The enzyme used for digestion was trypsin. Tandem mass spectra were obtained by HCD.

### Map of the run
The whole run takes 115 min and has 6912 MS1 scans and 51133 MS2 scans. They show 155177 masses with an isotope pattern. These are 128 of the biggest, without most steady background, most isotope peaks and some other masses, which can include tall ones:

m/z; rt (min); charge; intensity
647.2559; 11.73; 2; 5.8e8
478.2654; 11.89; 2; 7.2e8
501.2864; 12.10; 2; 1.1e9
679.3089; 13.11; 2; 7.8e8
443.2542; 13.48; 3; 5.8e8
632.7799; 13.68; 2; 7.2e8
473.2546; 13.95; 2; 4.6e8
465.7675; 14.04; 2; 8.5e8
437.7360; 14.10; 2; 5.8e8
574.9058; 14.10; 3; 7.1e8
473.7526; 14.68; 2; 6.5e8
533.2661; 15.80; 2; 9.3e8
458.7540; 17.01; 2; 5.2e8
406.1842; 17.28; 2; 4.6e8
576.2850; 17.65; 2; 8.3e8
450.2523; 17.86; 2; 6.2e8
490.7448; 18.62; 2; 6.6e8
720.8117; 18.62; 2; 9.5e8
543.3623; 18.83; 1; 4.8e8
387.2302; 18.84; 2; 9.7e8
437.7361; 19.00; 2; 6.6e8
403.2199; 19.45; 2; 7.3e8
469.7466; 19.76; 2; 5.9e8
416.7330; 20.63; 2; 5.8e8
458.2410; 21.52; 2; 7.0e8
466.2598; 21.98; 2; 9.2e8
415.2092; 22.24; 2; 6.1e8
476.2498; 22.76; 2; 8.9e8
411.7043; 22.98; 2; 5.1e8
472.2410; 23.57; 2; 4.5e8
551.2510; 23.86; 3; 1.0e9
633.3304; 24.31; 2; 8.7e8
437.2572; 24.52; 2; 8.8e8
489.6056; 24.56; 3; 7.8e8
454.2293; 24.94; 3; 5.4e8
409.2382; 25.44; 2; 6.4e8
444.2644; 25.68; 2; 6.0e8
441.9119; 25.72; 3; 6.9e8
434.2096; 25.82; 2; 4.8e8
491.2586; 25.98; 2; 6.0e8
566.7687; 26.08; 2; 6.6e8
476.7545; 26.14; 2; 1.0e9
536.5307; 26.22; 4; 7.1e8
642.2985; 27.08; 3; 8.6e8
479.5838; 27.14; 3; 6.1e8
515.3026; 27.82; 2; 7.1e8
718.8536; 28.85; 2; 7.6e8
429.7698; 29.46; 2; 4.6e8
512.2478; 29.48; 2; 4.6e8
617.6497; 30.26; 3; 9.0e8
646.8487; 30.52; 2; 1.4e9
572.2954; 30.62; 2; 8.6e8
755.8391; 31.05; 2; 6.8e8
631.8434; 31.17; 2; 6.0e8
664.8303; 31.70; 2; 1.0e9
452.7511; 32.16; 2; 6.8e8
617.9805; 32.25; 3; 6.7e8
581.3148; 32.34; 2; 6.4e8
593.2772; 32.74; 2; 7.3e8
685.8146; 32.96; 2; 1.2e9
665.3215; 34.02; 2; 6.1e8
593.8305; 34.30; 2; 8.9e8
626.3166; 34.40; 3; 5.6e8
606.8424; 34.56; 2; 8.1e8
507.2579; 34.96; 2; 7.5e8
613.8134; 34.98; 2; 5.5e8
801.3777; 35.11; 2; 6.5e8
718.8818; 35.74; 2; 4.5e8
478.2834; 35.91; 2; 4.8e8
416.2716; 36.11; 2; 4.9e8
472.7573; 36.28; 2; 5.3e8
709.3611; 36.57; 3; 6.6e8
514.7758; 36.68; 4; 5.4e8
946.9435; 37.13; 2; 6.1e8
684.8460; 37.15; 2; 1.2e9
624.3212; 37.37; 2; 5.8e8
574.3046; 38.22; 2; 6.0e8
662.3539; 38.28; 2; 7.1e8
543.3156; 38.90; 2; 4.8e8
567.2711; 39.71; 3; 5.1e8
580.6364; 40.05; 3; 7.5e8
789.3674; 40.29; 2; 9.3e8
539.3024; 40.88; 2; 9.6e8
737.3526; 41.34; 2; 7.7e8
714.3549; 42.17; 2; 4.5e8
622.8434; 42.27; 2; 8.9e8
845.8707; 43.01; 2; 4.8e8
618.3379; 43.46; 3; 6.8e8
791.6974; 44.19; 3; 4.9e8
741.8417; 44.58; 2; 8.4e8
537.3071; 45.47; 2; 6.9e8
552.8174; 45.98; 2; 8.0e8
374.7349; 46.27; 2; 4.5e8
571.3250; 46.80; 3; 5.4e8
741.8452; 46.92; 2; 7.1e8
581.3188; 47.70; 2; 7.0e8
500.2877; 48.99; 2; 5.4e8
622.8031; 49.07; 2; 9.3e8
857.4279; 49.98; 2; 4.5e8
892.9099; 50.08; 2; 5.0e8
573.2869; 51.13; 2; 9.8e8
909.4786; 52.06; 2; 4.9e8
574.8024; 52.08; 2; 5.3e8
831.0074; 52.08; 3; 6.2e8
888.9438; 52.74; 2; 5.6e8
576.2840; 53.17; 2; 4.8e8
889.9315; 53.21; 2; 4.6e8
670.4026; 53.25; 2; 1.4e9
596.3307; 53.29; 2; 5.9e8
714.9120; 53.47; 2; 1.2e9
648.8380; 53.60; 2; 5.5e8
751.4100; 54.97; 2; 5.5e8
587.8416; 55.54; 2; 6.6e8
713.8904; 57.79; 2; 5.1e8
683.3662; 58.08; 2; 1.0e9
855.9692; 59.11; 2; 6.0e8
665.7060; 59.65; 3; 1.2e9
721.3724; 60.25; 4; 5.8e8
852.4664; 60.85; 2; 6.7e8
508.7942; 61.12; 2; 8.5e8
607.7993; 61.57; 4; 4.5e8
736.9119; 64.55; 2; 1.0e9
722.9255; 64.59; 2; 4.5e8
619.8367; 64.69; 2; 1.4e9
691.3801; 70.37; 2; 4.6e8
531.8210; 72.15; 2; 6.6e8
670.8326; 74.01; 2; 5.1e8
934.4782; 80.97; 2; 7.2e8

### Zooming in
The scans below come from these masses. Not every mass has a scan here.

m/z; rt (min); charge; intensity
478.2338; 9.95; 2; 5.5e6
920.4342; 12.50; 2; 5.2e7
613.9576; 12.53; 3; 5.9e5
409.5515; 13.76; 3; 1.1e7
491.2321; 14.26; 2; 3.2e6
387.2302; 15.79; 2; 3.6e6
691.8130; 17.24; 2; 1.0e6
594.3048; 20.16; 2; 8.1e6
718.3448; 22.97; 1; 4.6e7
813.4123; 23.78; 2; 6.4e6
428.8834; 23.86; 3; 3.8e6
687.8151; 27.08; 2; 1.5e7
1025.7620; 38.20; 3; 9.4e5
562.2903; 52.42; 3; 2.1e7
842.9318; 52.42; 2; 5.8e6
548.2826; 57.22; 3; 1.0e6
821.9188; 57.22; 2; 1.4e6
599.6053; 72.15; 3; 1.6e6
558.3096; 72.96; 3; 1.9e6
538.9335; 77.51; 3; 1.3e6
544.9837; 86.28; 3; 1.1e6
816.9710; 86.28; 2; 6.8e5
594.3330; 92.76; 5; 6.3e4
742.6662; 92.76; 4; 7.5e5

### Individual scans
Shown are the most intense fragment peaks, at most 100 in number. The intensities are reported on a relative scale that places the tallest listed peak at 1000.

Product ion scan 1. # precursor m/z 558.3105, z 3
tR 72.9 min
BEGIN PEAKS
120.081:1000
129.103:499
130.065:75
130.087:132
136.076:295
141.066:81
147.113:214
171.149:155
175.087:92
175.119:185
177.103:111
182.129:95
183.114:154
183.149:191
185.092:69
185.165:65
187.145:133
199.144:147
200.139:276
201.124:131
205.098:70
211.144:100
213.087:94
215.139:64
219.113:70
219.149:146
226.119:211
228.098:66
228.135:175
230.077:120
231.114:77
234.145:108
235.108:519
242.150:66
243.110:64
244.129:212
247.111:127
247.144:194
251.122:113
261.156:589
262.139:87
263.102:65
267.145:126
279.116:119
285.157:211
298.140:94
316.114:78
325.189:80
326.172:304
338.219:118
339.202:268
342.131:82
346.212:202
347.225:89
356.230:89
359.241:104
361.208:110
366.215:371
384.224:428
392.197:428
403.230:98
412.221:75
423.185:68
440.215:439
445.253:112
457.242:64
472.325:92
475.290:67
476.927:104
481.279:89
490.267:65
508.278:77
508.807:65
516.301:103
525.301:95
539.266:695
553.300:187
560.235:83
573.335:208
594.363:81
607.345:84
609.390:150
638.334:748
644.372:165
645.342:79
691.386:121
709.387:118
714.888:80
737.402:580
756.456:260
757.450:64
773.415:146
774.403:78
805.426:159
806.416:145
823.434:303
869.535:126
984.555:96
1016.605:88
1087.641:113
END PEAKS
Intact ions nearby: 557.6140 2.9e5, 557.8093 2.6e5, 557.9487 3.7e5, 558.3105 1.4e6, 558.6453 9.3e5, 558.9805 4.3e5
What each peak is: 120.081 is imm F, 129.103 is y1-H2O, 130.087 is y1-NH3, 147.113 is y1, 171.149 is internal-VV-CO, 183.149 is internal-PL-CO, 199.144 is internal-VV, 200.139 is a2, 211.144 is internal-PL, 219.149 is internal-VF-CO, 228.135 is b2, 230.077 is internal-DN, 244.129 is y2-NH3, 247.144 is internal-VF, 251.122 is internal-FM-CO, 261.156 is y2, 267.145 is b3-H2O, 279.116 is internal-FM, 285.157 is b3, 326.172 is internal-PLD, 346.212 is internal-VVF, 356.230 is a4, 366.215 is b4-H2O, 384.224 is b4, 392.197 is y3, 440.215 is internal-PLDN, 481.279 is b5, 539.266 is y4, 553.300 is internal-PLDNI, 594.363 is b6, 638.334 is y5, 691.386 is b7-H2O, 709.387 is b7, 714.888 is y13-NH3^2, 737.402 is y6, 805.426 is b8-H2O, 823.434 is b8
Matches:
- QVGVPLDNIVVFMNK (prob. 99%)

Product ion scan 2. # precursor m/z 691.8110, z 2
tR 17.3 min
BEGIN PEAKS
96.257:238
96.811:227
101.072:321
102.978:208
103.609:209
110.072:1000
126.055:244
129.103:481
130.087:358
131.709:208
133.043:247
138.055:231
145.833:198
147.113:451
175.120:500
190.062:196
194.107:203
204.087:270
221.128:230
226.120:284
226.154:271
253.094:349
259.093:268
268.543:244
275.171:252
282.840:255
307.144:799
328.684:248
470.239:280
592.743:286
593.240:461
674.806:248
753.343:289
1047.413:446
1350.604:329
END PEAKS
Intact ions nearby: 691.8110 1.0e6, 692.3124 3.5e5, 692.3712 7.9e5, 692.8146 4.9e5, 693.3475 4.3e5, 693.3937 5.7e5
What each peak is: -
Matches: no confident match

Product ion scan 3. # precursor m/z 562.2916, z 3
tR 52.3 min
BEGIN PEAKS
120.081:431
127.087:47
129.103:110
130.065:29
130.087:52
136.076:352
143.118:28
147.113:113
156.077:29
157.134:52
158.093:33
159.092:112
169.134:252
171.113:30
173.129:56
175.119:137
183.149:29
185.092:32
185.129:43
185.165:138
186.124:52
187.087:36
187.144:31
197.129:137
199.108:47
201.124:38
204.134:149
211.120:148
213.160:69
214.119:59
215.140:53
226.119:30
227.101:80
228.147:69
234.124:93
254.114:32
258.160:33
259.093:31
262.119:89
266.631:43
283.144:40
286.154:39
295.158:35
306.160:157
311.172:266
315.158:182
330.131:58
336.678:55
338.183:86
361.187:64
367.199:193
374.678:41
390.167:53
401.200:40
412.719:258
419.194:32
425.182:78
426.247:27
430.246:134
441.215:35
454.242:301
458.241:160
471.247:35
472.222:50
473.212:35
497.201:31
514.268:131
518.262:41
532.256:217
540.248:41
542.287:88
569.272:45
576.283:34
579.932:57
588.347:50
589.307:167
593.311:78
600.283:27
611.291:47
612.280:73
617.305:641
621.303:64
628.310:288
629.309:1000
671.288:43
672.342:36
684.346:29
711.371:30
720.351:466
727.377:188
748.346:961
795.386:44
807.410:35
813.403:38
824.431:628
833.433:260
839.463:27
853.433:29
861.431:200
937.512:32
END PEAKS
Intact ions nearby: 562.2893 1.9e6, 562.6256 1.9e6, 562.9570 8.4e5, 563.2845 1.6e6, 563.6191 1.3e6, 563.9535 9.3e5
What each peak is: 120.081 is imm F, 129.103 is y1-H2O, 130.087 is y1-NH3, 136.076 is imm Y, 147.113 is y1, 169.134 is internal-PV-CO, 186.124 is y2-H2O, 197.129 is internal-PV, 199.108 is internal-PE-CO, 204.134 is y2, 211.120 is b2-NH3, 214.119 is internal-VN, 227.101 is internal-PE, 228.147 is b2, 234.124 is internal-NF-CO, 262.119 is internal-NF, 311.172 is internal-PVN, 361.187 is internal-VNF, 367.199 is y3, 374.678 is b6^2, 390.167 is internal-PEY, 412.719 is y7^2, 425.182 is internal-NFY, 426.247 is a4, 454.242 is b4, 458.241 is internal-PVNF, 514.268 is y4, 589.307 is a5, 600.283 is b5-NH3, 617.305 is b5, 621.303 is internal-PVNFY, 628.310 is y5, 720.351 is y12-H2O^2, 727.377 is y6, 748.346 is b6, 807.410 is y13^2, 824.431 is y7, 833.433 is a7, 861.431 is b7, 937.512 is y8
Matches:
- ARPEYMLPVNFYGK (prob. 99%)

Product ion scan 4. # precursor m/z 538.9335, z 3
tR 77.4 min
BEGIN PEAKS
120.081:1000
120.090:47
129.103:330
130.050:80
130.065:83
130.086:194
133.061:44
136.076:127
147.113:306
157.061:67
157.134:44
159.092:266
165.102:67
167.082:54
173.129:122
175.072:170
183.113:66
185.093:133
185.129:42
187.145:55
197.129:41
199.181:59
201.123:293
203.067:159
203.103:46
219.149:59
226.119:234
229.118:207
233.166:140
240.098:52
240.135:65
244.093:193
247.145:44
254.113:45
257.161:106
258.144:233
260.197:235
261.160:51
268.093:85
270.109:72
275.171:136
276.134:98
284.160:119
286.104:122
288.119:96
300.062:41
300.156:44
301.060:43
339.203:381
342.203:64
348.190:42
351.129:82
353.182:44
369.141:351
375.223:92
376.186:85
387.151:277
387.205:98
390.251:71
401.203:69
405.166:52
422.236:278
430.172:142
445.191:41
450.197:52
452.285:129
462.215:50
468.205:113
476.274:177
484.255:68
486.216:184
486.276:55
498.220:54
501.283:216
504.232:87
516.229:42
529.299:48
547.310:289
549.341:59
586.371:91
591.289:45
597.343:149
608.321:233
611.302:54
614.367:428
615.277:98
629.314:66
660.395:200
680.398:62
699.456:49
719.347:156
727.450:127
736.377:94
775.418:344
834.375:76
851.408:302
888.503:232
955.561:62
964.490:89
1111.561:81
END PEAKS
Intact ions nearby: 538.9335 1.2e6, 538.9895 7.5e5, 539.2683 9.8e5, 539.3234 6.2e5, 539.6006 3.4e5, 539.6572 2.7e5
What each peak is: 120.081 is imm F, 129.103 is y1-H2O, 130.086 is y1-NH3, 147.113 is y1, 159.092 is imm W, 175.072 is a2, 203.067 is b2, 257.161 is y2-H2O, 258.144 is y2-NH3, 275.171 is y2, 286.104 is b3-H2O, 348.190 is internal-TVF, 376.186 is internal-FLD, 387.151 is b4-H2O, 405.166 is b4, 422.236 is y3, 430.172 is internal-DQW, 462.215 is internal-QWF, 486.216 is b5-H2O, 504.232 is b5, 591.289 is y4-NH3, 608.321 is y4, 719.347 is y5-NH3, 736.377 is y5, 834.375 is y6-NH3, 851.408 is y6, 964.490 is y7, 1111.561 is y8
Matches:
- DSTTVFLDQWFQK (prob. 99%)
Looks chimeric with: KFPQLILDLATDLK [z=3] - 260.197 is y2, 375.223 is y3, 476.274 is y4, 501.283 is b4, 547.310 is y5, 614.367 is b5, 660.395 is y6, 727.450 is b6, 775.418 is y7, 888.503 is y8, 955.561 is b8

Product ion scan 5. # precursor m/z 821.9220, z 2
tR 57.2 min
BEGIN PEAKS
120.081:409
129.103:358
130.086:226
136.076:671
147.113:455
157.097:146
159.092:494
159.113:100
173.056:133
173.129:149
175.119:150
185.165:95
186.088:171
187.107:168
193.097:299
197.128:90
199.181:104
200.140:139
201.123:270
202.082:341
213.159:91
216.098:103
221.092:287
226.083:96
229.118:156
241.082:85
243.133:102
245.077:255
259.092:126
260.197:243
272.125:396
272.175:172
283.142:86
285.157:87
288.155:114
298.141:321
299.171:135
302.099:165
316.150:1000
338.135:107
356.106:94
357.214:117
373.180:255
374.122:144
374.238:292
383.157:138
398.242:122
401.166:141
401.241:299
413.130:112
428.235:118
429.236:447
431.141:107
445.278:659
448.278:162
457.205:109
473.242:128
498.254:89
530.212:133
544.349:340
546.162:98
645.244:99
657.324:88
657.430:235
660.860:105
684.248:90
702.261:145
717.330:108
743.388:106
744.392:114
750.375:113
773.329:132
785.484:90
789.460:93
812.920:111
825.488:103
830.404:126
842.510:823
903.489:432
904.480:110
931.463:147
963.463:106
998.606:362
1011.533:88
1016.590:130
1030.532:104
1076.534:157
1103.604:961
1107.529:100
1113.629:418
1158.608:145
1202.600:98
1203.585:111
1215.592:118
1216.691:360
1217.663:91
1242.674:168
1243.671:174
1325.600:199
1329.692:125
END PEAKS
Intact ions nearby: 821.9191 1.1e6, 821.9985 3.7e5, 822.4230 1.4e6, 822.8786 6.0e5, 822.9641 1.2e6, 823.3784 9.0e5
What each peak is: 129.103 is a2, 130.086 is y1-NH3, 147.113 is y1, 157.097 is b2, 260.197 is y2, 272.125 is b3, 285.157 is internal-VGQ, 299.171 is internal-GQL, 302.099 is internal-GDE, 357.214 is y3-NH3, 374.122 is internal-DEE, 374.238 is y3, 383.157 is b4-H2O, 398.242 is internal-VGQL, 401.166 is b4, 431.141 is internal-GDEE, 445.278 is y4, 530.212 is b5, 544.349 is y5, 645.244 is b6, 657.430 is y6, 684.248 is b7-H2O, 702.261 is b7, 785.484 is y7, 812.920 is parent-H2O^2, 825.488 is y8-NH3, 842.510 is y8, 998.606 is y10, 1113.629 is y11, 1242.674 is y12, 1243.671 is y12 13C
Matches:
- VGDEEDGVGQLVANLK (prob. 99%)

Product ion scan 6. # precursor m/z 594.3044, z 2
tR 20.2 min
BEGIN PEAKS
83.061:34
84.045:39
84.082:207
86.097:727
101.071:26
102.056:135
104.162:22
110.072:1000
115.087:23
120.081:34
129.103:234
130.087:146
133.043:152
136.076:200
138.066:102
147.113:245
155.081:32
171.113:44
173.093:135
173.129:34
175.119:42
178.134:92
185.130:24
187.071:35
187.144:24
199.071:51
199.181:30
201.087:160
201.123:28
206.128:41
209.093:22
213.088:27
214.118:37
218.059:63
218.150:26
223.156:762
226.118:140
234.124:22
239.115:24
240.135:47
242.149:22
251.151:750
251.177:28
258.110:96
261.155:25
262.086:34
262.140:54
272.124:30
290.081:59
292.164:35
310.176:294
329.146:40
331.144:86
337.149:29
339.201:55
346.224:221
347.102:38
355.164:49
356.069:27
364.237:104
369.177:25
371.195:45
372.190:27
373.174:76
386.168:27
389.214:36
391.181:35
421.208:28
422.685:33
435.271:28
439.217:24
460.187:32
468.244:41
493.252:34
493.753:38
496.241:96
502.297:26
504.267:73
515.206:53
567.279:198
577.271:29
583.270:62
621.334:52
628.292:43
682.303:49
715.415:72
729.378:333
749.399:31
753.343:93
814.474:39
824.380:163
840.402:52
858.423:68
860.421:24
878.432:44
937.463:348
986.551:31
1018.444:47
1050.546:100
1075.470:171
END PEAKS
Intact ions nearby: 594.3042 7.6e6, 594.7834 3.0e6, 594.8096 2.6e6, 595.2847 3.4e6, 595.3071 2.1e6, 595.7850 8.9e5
What each peak is: 84.045 is imm E-H2O, 84.082 is imm K-NH3, 86.097 is imm L/I, 102.056 is imm E, 110.072 is imm H, 129.103 is y1-H2O, 130.087 is y1-NH3, 136.076 is imm Y, 147.113 is y1, 185.130 is internal-IA, 187.071 is internal-AD, 223.156 is a2, 251.151 is b2, 258.110 is internal-AAD, 292.164 is y2-H2O, 310.176 is y2, 329.146 is internal-AADA, 346.224 is b3-H2O, 364.237 is b3, 371.195 is internal-IAAD, 421.208 is y3-H2O, 435.271 is b4, 439.217 is y3, 496.241 is y4, 567.279 is y5, 621.334 is b6, 682.303 is y6, 749.399 is b8, 753.343 is y7, 824.380 is y8, 860.421 is b9-H2O, 878.432 is b9, 937.463 is y9, 1050.546 is y10
Matches:
- HLIAADAGEYK (prob. 90%)
Looks chimeric with: IGC(cam)EPQIEDK [z=2] - 171.113 is b2, 262.140 is y2, 331.144 is b3, 391.181 is y3, 460.187 is b4, 504.267 is y4, 729.378 is y6, 858.423 is y7, 1075.470 is y9

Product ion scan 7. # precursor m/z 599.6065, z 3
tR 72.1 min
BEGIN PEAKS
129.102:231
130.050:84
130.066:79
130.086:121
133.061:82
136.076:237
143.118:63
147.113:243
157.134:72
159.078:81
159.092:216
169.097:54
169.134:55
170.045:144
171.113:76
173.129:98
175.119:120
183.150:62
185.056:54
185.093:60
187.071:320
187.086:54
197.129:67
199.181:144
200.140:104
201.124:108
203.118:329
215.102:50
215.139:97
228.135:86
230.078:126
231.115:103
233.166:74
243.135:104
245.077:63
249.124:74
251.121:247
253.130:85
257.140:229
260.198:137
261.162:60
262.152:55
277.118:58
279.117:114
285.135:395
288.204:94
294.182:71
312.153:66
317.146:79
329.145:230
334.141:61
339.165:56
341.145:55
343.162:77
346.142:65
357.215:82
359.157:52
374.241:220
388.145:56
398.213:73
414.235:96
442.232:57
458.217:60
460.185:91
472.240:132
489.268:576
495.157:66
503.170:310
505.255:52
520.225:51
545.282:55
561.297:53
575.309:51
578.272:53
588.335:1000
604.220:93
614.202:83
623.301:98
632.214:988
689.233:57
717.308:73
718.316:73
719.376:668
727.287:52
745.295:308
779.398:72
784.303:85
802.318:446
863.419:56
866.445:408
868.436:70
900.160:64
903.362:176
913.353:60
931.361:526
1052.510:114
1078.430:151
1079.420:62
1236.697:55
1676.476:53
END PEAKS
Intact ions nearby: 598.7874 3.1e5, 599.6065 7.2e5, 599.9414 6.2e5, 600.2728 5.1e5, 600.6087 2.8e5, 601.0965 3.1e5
What each peak is: 129.102 is y1-H2O, 130.086 is y1-NH3, 143.118 is internal-LG-CO, 147.113 is y1, 159.078 is internal-GE-CO, 171.113 is internal-LG, 187.071 is internal-GE, 200.140 is internal-NL-CO, 215.102 is internal-VD, 215.139 is internal-EL-CO, 228.135 is internal-NL, 230.078 is internal-DN, 231.115 is internal-MV, 243.135 is internal-EL, 245.077 is internal-DE, 249.124 is internal-EF-CO, 251.121 is internal-FM-CO, 257.140 is a2, 260.198 is y2, 277.118 is internal-EF, 279.117 is internal-FM, 285.135 is b2, 329.145 is internal-VDN, 334.141 is internal-GEF, 343.162 is internal-DNL, 346.142 is internal-MVD, 357.215 is y3-NH3, 374.241 is y3, 388.145 is b3, 442.232 is internal-VDNL, 460.185 is internal-MVDN, 472.240 is y4-NH3, 489.268 is y4, 495.157 is internal-FCDE, 503.170 is b4, 588.335 is y5, 604.220 is a5, 614.202 is b5-H2O, 632.214 is b5, 717.308 is a6, 719.376 is y6, 727.287 is b6-H2O, 745.295 is b6, 784.303 is b7-H2O, 802.318 is b7, 866.445 is y7, 903.362 is a8, 913.353 is b8-H2O, 931.361 is b8, 1052.510 is y9, 1078.430 is b9
Matches:
- HFCDELGEFMVDNLK (prob. 99%)

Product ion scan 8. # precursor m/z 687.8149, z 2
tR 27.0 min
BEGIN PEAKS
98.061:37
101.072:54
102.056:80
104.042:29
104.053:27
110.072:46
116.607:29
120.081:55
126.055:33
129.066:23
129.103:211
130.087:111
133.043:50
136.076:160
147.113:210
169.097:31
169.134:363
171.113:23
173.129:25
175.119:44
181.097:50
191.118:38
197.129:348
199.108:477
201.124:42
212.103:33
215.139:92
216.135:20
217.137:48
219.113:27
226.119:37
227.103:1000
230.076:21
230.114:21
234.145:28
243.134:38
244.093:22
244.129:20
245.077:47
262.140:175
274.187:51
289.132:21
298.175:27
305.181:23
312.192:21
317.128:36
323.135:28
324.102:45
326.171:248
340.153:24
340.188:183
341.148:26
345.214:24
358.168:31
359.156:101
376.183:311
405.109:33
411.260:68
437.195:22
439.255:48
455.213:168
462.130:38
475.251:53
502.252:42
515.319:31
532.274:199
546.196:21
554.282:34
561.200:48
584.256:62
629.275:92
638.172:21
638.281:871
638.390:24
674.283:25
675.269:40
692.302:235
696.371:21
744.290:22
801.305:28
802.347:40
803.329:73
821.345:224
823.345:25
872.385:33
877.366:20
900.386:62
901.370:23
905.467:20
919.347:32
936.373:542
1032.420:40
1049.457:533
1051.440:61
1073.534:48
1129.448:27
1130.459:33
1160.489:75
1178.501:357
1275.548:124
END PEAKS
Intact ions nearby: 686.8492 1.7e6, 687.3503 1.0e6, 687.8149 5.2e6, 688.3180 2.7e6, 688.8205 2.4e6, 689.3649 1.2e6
What each peak is: 102.056 is imm E, 129.103 is y1-H2O, 130.087 is y1-NH3, 133.043 is imm C(cam), 147.113 is y1, 169.134 is a2, 197.129 is b2, 199.108 is internal-PE-CO, 215.139 is internal-EI-CO, 227.103 is internal-PE, 230.076 is internal-ND, 243.134 is internal-EI, 244.129 is y2-H2O, 245.077 is internal-DE, 262.140 is y2, 298.175 is a3, 317.128 is internal-C(cam)GV, 326.171 is b3, 340.188 is internal-PEI, 358.168 is y3-H2O, 359.156 is y3-NH3, 376.183 is y3, 405.109 is internal-DEC(cam), 411.260 is a4, 439.255 is b4, 455.213 is internal-PEID, 462.130 is internal-DEC(cam)G, 475.251 is y4, 532.274 is y5, 554.282 is b5, 584.256 is internal-PEIDE, 629.275 is y11-H2O^2, 638.281 is y11^2, 692.302 is y6, 744.290 is internal-PEIDEC(cam), 803.329 is y7-H2O, 821.345 is y7, 872.385 is a8, 900.386 is b8, 919.347 is y8-NH3, 936.373 is y8, 1049.457 is y9, 1160.489 is y10-H2O, 1178.501 is y10, 1275.548 is y11
Matches:
- VPEIDEC(cam)GVNDK (prob. 99%)

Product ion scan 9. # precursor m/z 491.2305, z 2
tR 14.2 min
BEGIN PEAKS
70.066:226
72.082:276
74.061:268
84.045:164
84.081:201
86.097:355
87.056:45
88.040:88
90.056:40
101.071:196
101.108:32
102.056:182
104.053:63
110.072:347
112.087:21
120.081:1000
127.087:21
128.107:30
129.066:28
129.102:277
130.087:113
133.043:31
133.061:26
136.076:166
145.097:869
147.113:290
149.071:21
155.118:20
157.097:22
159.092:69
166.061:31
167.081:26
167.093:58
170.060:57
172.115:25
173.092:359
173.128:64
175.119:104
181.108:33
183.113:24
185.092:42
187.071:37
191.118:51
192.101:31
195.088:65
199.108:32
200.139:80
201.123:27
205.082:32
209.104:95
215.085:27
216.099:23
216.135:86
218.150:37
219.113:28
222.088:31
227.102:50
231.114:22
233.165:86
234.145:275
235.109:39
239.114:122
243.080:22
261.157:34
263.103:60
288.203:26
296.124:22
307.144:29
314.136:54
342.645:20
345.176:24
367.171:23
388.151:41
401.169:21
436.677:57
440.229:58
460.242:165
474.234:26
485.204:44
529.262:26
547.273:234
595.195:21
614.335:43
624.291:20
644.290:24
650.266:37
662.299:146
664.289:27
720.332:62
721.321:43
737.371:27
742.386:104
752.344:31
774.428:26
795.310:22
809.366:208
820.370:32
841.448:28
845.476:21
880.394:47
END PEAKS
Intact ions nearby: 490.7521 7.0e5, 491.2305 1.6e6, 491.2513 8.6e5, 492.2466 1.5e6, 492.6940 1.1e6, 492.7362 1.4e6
What each peak is: 70.066 is imm P, 74.061 is a1, 84.045 is imm E-H2O, 84.081 is imm K-NH3, 88.040 is imm D, 101.108 is imm K, 102.056 is imm E, 120.081 is imm F, 129.102 is y1-H2O, 130.087 is y1-NH3, 145.097 is a2, 147.113 is y1, 157.097 is internal-SP-CO, 167.081 is internal-SP-H2O, 173.092 is b2, 185.092 is internal-SP, 191.118 is internal-AF-CO, 199.108 is internal-PE-CO, 216.135 is y2-H2O, 219.113 is internal-AF, 227.102 is internal-PE, 234.145 is y2, 235.109 is internal-FD-CO, 263.103 is internal-FD, 296.124 is internal-SPE-H2O, 314.136 is internal-SPE, 345.176 is y3-H2O, 401.169 is internal-SPES, 460.242 is y4, 529.262 is y5-H2O, 547.273 is y5, 644.290 is y6-H2O, 662.299 is y6, 809.366 is y7
Matches:
- TAFDSPESK (prob. 99%)

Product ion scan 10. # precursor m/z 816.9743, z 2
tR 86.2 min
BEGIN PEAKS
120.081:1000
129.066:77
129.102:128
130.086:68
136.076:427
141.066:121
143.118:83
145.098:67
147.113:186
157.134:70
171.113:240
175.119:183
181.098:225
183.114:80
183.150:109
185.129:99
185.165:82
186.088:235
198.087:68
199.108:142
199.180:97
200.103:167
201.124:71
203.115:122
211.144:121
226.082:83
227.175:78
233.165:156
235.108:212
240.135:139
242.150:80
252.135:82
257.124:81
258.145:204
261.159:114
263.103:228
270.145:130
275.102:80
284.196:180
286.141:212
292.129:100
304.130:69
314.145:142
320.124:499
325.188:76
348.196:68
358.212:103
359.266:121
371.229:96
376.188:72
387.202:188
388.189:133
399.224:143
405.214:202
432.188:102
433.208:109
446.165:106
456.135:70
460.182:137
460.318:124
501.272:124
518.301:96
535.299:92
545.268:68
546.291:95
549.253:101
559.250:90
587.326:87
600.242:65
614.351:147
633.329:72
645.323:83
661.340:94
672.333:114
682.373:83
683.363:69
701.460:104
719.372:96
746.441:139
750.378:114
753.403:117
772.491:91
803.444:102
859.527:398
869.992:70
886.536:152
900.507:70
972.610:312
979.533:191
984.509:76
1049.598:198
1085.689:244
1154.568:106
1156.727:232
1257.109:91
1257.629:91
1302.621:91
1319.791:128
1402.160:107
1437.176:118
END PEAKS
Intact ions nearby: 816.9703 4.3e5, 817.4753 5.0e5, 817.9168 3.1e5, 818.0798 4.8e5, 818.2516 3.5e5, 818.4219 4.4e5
What each peak is: 129.102 is y1-H2O, 130.086 is y1-NH3, 136.076 is imm Y, 147.113 is y1, 186.088 is b3, 257.124 is internal-GAQ, 314.145 is b4, 359.266 is y3, 460.182 is b5-NH3, 460.318 is y4, 661.340 is b7, 701.460 is y6, 772.491 is y7, 859.527 is y8, 972.610 is y9, 1085.689 is y10, 1156.727 is y11, 1257.629 is b13-NH3, 1319.791 is y12
Matches:
- GGAQYALLSALQTLVK (prob. 99%)

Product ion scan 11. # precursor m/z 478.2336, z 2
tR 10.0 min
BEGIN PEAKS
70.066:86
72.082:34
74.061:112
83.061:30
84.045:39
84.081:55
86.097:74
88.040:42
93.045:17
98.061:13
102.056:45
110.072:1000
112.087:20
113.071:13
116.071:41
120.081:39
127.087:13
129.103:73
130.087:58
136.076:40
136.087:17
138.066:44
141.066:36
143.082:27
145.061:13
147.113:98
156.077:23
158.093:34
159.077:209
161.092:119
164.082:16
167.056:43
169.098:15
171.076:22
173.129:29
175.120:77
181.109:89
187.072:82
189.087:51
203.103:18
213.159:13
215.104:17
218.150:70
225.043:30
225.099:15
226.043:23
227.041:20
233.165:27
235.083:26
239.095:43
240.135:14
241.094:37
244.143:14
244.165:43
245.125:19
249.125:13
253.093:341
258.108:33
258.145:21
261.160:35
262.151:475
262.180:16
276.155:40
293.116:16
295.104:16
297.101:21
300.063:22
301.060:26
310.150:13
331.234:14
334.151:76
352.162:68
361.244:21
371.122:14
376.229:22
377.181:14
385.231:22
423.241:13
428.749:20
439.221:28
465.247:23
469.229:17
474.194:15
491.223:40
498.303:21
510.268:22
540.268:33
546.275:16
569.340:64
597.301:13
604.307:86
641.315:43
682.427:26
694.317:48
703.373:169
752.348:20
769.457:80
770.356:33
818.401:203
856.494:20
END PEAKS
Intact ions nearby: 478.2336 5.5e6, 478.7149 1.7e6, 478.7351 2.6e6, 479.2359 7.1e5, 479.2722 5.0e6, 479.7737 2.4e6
What each peak is: 72.082 is imm V, 86.097 is imm L/I, 88.040 is imm D, 110.072 is imm H, 112.087 is imm R-NH3, 158.093 is y1-NH3, 175.120 is y1, 213.159 is internal-VL, 215.104 is internal-DV, 225.099 is a2, 235.083 is b2-H2O, 244.143 is y2-H2O, 245.125 is y2-NH3, 253.093 is b2, 262.151 is y2, 334.151 is b3-H2O, 352.162 is b3, 377.181 is y3, 465.247 is b4, 469.229 is parent-H2O^2, 474.194 is y4-NH3, 491.223 is y4, 604.307 is y5, 694.317 is b6, 703.373 is y6, 818.401 is y7
Matches:
- HDVLNDSR (prob. 99%)
Looks chimeric with: DAETTYEK [z=2] - 147.113 is y1, 187.072 is b2, 276.155 is y2, 439.221 is y3, 540.268 is y4, 641.315 is y5, 770.356 is y6

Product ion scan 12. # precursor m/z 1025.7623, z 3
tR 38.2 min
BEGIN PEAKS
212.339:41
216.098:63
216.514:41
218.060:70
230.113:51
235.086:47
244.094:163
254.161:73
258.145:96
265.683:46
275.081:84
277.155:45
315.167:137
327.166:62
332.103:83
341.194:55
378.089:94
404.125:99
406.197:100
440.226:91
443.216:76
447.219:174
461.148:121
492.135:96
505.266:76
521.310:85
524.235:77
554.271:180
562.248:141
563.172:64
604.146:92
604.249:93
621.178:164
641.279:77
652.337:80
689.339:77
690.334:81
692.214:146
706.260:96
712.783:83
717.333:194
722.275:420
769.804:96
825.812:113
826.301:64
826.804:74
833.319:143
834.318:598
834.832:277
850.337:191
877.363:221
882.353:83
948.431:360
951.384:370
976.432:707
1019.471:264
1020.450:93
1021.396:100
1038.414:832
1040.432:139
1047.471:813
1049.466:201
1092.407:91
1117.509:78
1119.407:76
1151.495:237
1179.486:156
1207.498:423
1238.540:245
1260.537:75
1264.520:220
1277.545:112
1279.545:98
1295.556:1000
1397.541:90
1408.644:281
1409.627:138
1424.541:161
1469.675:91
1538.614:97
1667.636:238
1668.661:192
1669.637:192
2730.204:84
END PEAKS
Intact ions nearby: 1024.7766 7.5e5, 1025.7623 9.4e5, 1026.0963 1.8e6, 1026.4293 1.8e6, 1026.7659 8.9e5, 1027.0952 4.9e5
What each peak is: 216.098 is internal-EN-CO, 218.060 is internal-C(cam)G, 230.113 is internal-TQ, 244.094 is internal-EN, 254.161 is b2, 258.145 is internal-IGS, 275.081 is internal-C(cam)N, 315.167 is y3-H2O, 332.103 is internal-GC(cam)N, 378.089 is internal-C(cam)GC(cam), 404.125 is internal-C(cam)NE, 440.226 is b4, 447.219 is y4, 461.148 is internal-GC(cam)NE, 492.135 is internal-C(cam)GC(cam)N, 524.235 is b9^2, 554.271 is b5, 562.248 is y5, 604.249 is b10^2, 689.339 is a6, 712.783 is b12^2, 717.333 is b6, 722.275 is y6, 769.804 is b13^2, 825.812 is b14-NH3^2, 833.319 is y7-NH3, 834.318 is b14^2, 850.337 is y7, 877.363 is b7, 882.353 is b15-NH3^2, 948.431 is a8, 951.384 is y8, 976.432 is b8, 1019.471 is a9, 1021.396 is y9-NH3, 1038.414 is y9, 1047.471 is b9, 1151.495 is y10, 1207.498 is b10, 1238.540 is y11, 1264.520 is b11, 1277.545 is y12-H2O, 1295.556 is y12, 1408.644 is y13, 1424.541 is b12, 1538.614 is b13, 1667.636 is b14
Matches:
- RPGENYC(cam)VAC(cam)GC(cam)NEIGSLSTQC(cam)DNEGK (prob. 99%)

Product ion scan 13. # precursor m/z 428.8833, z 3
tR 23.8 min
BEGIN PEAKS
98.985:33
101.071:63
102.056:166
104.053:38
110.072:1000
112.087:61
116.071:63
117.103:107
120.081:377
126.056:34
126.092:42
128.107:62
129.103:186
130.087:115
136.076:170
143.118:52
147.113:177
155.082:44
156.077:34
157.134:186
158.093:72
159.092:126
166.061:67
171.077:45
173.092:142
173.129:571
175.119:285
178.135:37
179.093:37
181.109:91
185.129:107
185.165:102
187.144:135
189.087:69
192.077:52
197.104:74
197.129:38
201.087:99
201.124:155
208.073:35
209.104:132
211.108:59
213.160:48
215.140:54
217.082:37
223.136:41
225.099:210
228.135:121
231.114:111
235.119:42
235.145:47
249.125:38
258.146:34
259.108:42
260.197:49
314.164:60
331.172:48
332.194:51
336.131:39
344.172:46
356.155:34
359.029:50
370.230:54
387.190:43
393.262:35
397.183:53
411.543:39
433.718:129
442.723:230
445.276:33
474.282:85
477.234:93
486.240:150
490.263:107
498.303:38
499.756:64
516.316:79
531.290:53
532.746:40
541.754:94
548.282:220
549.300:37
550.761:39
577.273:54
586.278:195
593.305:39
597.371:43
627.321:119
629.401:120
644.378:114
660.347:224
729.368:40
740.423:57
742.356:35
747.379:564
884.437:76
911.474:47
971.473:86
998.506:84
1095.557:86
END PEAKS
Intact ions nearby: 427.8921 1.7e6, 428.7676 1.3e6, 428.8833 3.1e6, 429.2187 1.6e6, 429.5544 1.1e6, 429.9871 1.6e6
What each peak is: 102.056 is imm E, 110.072 is imm H, 112.087 is imm R-NH3, 157.134 is a2, 158.093 is y1-NH3, 159.092 is imm W, 175.119 is y1, 185.129 is b2, 344.172 is y2-NH3, 387.190 is internal-SGEL, 433.718 is y7-H2O^2, 442.723 is y7^2, 474.282 is y3, 477.234 is y8-H2O^2, 486.240 is y8^2, 541.754 is y9-H2O^2, 550.761 is y9^2, 577.273 is y10-H2O^2, 586.278 is y10^2, 660.347 is y5, 729.368 is y6-H2O, 747.379 is y6, 884.437 is y7, 971.473 is y8
Matches:
- IAESHSGELWR (prob. 99%)

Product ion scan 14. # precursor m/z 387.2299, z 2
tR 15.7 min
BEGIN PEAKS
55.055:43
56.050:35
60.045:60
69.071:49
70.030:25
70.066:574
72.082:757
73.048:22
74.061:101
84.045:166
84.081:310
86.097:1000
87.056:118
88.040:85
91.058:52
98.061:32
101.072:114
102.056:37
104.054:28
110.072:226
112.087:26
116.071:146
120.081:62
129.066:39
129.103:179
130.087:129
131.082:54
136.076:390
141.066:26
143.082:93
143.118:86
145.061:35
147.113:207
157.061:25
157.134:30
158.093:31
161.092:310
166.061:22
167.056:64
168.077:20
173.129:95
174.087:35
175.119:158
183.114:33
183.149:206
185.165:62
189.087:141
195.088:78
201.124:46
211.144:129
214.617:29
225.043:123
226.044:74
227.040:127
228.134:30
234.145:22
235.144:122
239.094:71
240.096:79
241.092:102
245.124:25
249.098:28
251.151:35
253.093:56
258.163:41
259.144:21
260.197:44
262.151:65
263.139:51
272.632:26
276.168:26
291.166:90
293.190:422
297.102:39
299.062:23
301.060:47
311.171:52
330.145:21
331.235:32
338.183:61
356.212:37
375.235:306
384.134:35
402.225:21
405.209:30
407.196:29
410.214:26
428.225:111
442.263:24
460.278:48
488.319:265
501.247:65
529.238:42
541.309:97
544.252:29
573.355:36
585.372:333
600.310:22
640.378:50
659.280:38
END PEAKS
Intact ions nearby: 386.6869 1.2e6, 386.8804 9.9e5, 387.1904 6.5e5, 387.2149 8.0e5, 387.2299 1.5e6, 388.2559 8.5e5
What each peak is: 60.045 is imm S, 70.066 is imm P, 74.061 is a1, 86.097 is imm L/I, 112.087 is imm R-NH3, 158.093 is y1-NH3, 161.092 is a2, 175.119 is y1, 189.087 is b2, 245.124 is y2-NH3, 262.151 is y2, 293.190 is y5^2, 375.235 is y3, 488.319 is y4, 585.372 is y5
Matches:
- TSPLISR (prob. 80%)

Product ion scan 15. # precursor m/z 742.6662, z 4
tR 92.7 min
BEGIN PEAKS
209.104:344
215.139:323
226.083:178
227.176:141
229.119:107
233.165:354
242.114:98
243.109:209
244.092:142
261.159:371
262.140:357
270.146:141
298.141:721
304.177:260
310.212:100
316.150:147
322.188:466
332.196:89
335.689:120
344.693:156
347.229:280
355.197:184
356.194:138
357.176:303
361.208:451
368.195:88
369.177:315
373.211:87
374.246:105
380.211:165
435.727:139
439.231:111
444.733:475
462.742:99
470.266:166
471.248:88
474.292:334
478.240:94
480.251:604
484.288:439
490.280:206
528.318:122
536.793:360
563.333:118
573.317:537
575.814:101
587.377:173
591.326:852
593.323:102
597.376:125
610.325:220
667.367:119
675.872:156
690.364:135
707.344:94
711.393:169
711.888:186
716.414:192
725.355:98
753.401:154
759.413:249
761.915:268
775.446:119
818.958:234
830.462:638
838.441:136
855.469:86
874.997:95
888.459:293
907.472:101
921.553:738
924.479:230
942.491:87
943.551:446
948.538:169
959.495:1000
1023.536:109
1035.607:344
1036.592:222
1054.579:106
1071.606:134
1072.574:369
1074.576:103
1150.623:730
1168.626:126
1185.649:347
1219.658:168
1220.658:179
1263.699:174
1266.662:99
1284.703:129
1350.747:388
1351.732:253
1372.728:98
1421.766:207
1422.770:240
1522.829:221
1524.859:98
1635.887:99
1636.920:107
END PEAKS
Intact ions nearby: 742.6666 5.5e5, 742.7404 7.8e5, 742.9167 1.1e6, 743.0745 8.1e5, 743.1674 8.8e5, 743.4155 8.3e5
What each peak is: 209.104 is b2, 227.176 is internal-IL, 229.119 is internal-ID, 233.165 is internal-IF-CO, 261.159 is internal-IF, 270.146 is internal-PAT, 298.141 is internal-PAE, 304.177 is b3-H2O, 316.150 is internal-SID, 322.188 is b3, 332.196 is internal-AIF, 335.689 is b7-H2O^2, 344.693 is b7^2, 347.229 is y3, 369.177 is internal-PAEA, 373.211 is internal-LTAS, 374.246 is internal-IFI, 380.211 is b8^2, 435.727 is b9-H2O^2, 439.231 is internal-NPNL, 444.733 is b9^2, 471.248 is b10-H2O^2, 480.251 is b10^2, 484.288 is y4, 490.280 is b5, 536.793 is b11^2, 563.333 is a6, 573.317 is b6-H2O, 575.814 is y10^2, 591.326 is b6, 597.376 is y5, 610.325 is b12^2, 667.367 is y12-NH3^2, 675.872 is y12^2, 711.393 is y13^2, 711.888 is y13^2 13C, 753.401 is y14-NH3^2, 759.413 is b8, 761.915 is y14^2, 874.997 is y16^2, 888.459 is b9, 921.553 is y8, 948.538 is y17^2, 959.495 is b10, 1035.607 is y9, 1054.579 is b11-H2O, 1072.574 is b11, 1150.623 is y10, 1219.658 is b12, 1220.658 is b12 13C, 1263.699 is y11, 1350.747 is y12, 1421.766 is y13, 1422.770 is y13 13C, 1522.829 is y14, 1635.887 is y15
Matches:
- HALPATPAEAIFILTASIDNPNLIHSLK (prob. 99%)
Looks chimeric with: TIGNAGLDISVNQLNEIIVDK [z=3] - 215.139 is b2, 262.140 is y2, 361.208 is y3, 474.292 is y4, 587.377 is y5, 830.462 is y7, 942.491 is b10, 943.551 is y8, 1071.606 is y9, 1185.649 is y10

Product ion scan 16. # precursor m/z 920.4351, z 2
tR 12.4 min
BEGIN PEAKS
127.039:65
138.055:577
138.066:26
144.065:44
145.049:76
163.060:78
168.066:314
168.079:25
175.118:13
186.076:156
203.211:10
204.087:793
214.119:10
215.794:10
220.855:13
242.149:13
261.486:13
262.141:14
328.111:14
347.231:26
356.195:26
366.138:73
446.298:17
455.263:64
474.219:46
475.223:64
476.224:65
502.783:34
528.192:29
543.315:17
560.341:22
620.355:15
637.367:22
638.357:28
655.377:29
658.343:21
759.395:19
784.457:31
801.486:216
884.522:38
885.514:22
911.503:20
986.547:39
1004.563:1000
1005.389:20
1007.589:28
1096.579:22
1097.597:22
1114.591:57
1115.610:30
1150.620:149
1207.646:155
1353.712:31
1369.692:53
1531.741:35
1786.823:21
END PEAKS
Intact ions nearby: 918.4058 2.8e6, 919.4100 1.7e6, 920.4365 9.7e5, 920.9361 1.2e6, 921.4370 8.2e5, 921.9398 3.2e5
What each peak is: 138.055 is HexNAc fragment, 144.065 is HexNAc fragment, 168.066 is HexNAc-2H2O, 186.076 is HexNAc-H2O, 204.087 is HexNAc, 214.119 is internal-NV, 242.149 is b2, 347.231 is y3, 356.195 is b3, 366.138 is HexHexNAc, 446.298 is y4, 455.263 is b4, 502.783 is Y1^2, 528.192 is Hex2HexNAc, 543.315 is y5-NH3, 560.341 is y5, 637.367 is b6-H2O, 638.357 is b6-NH3, 655.377 is b6, 801.486 is Y0, 1004.563 is Y1, 1150.620 is Y1+Fuc, 1207.646 is Y2, 1353.712 is Y2+Fuc, 1369.692 is Y3, 1531.741 is Y4
Matches:
- LQN(HexNAc2Hex3Fuc1)VTVK (prob. 90%)

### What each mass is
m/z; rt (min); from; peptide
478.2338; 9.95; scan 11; HDVLNDSR
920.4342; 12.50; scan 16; LQN(HexNAc2Hex3Fuc1)VTVK
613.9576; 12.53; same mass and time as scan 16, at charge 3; LQN(HexNAc2Hex3Fuc1)VTVK
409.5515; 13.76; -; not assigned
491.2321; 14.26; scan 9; TAFDSPESK
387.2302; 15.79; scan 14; TSPLISR (uncertain)
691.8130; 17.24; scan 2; not assigned
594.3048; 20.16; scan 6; HLIAADAGEYK
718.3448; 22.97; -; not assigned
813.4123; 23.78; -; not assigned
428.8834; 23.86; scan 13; IAESHSGELWR
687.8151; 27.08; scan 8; VPEIDEC(cam)GVNDK
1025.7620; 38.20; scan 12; RPGENYC(cam)VAC(cam)GC(cam)NEIGSLSTQC(cam)DNEGK
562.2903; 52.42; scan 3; ARPEYMLPVNFYGK
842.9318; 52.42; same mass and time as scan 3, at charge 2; ARPEYMLPVNFYGK
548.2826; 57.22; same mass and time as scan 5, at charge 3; VGDEEDGVGQLVANLK
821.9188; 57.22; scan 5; VGDEEDGVGQLVANLK
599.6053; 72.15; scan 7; HFCDELGEFMVDNLK
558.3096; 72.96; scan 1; QVGVPLDNIVVFMNK
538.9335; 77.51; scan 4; DSTTVFLDQWFQK
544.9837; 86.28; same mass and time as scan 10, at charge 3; GGAQYALLSALQTLVK
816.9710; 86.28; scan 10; GGAQYALLSALQTLVK
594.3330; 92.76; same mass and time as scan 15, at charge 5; HALPATPAEAIFILTASIDNPNLIHSLK
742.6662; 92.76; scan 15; HALPATPAEAIFILTASIDNPNLIHSLK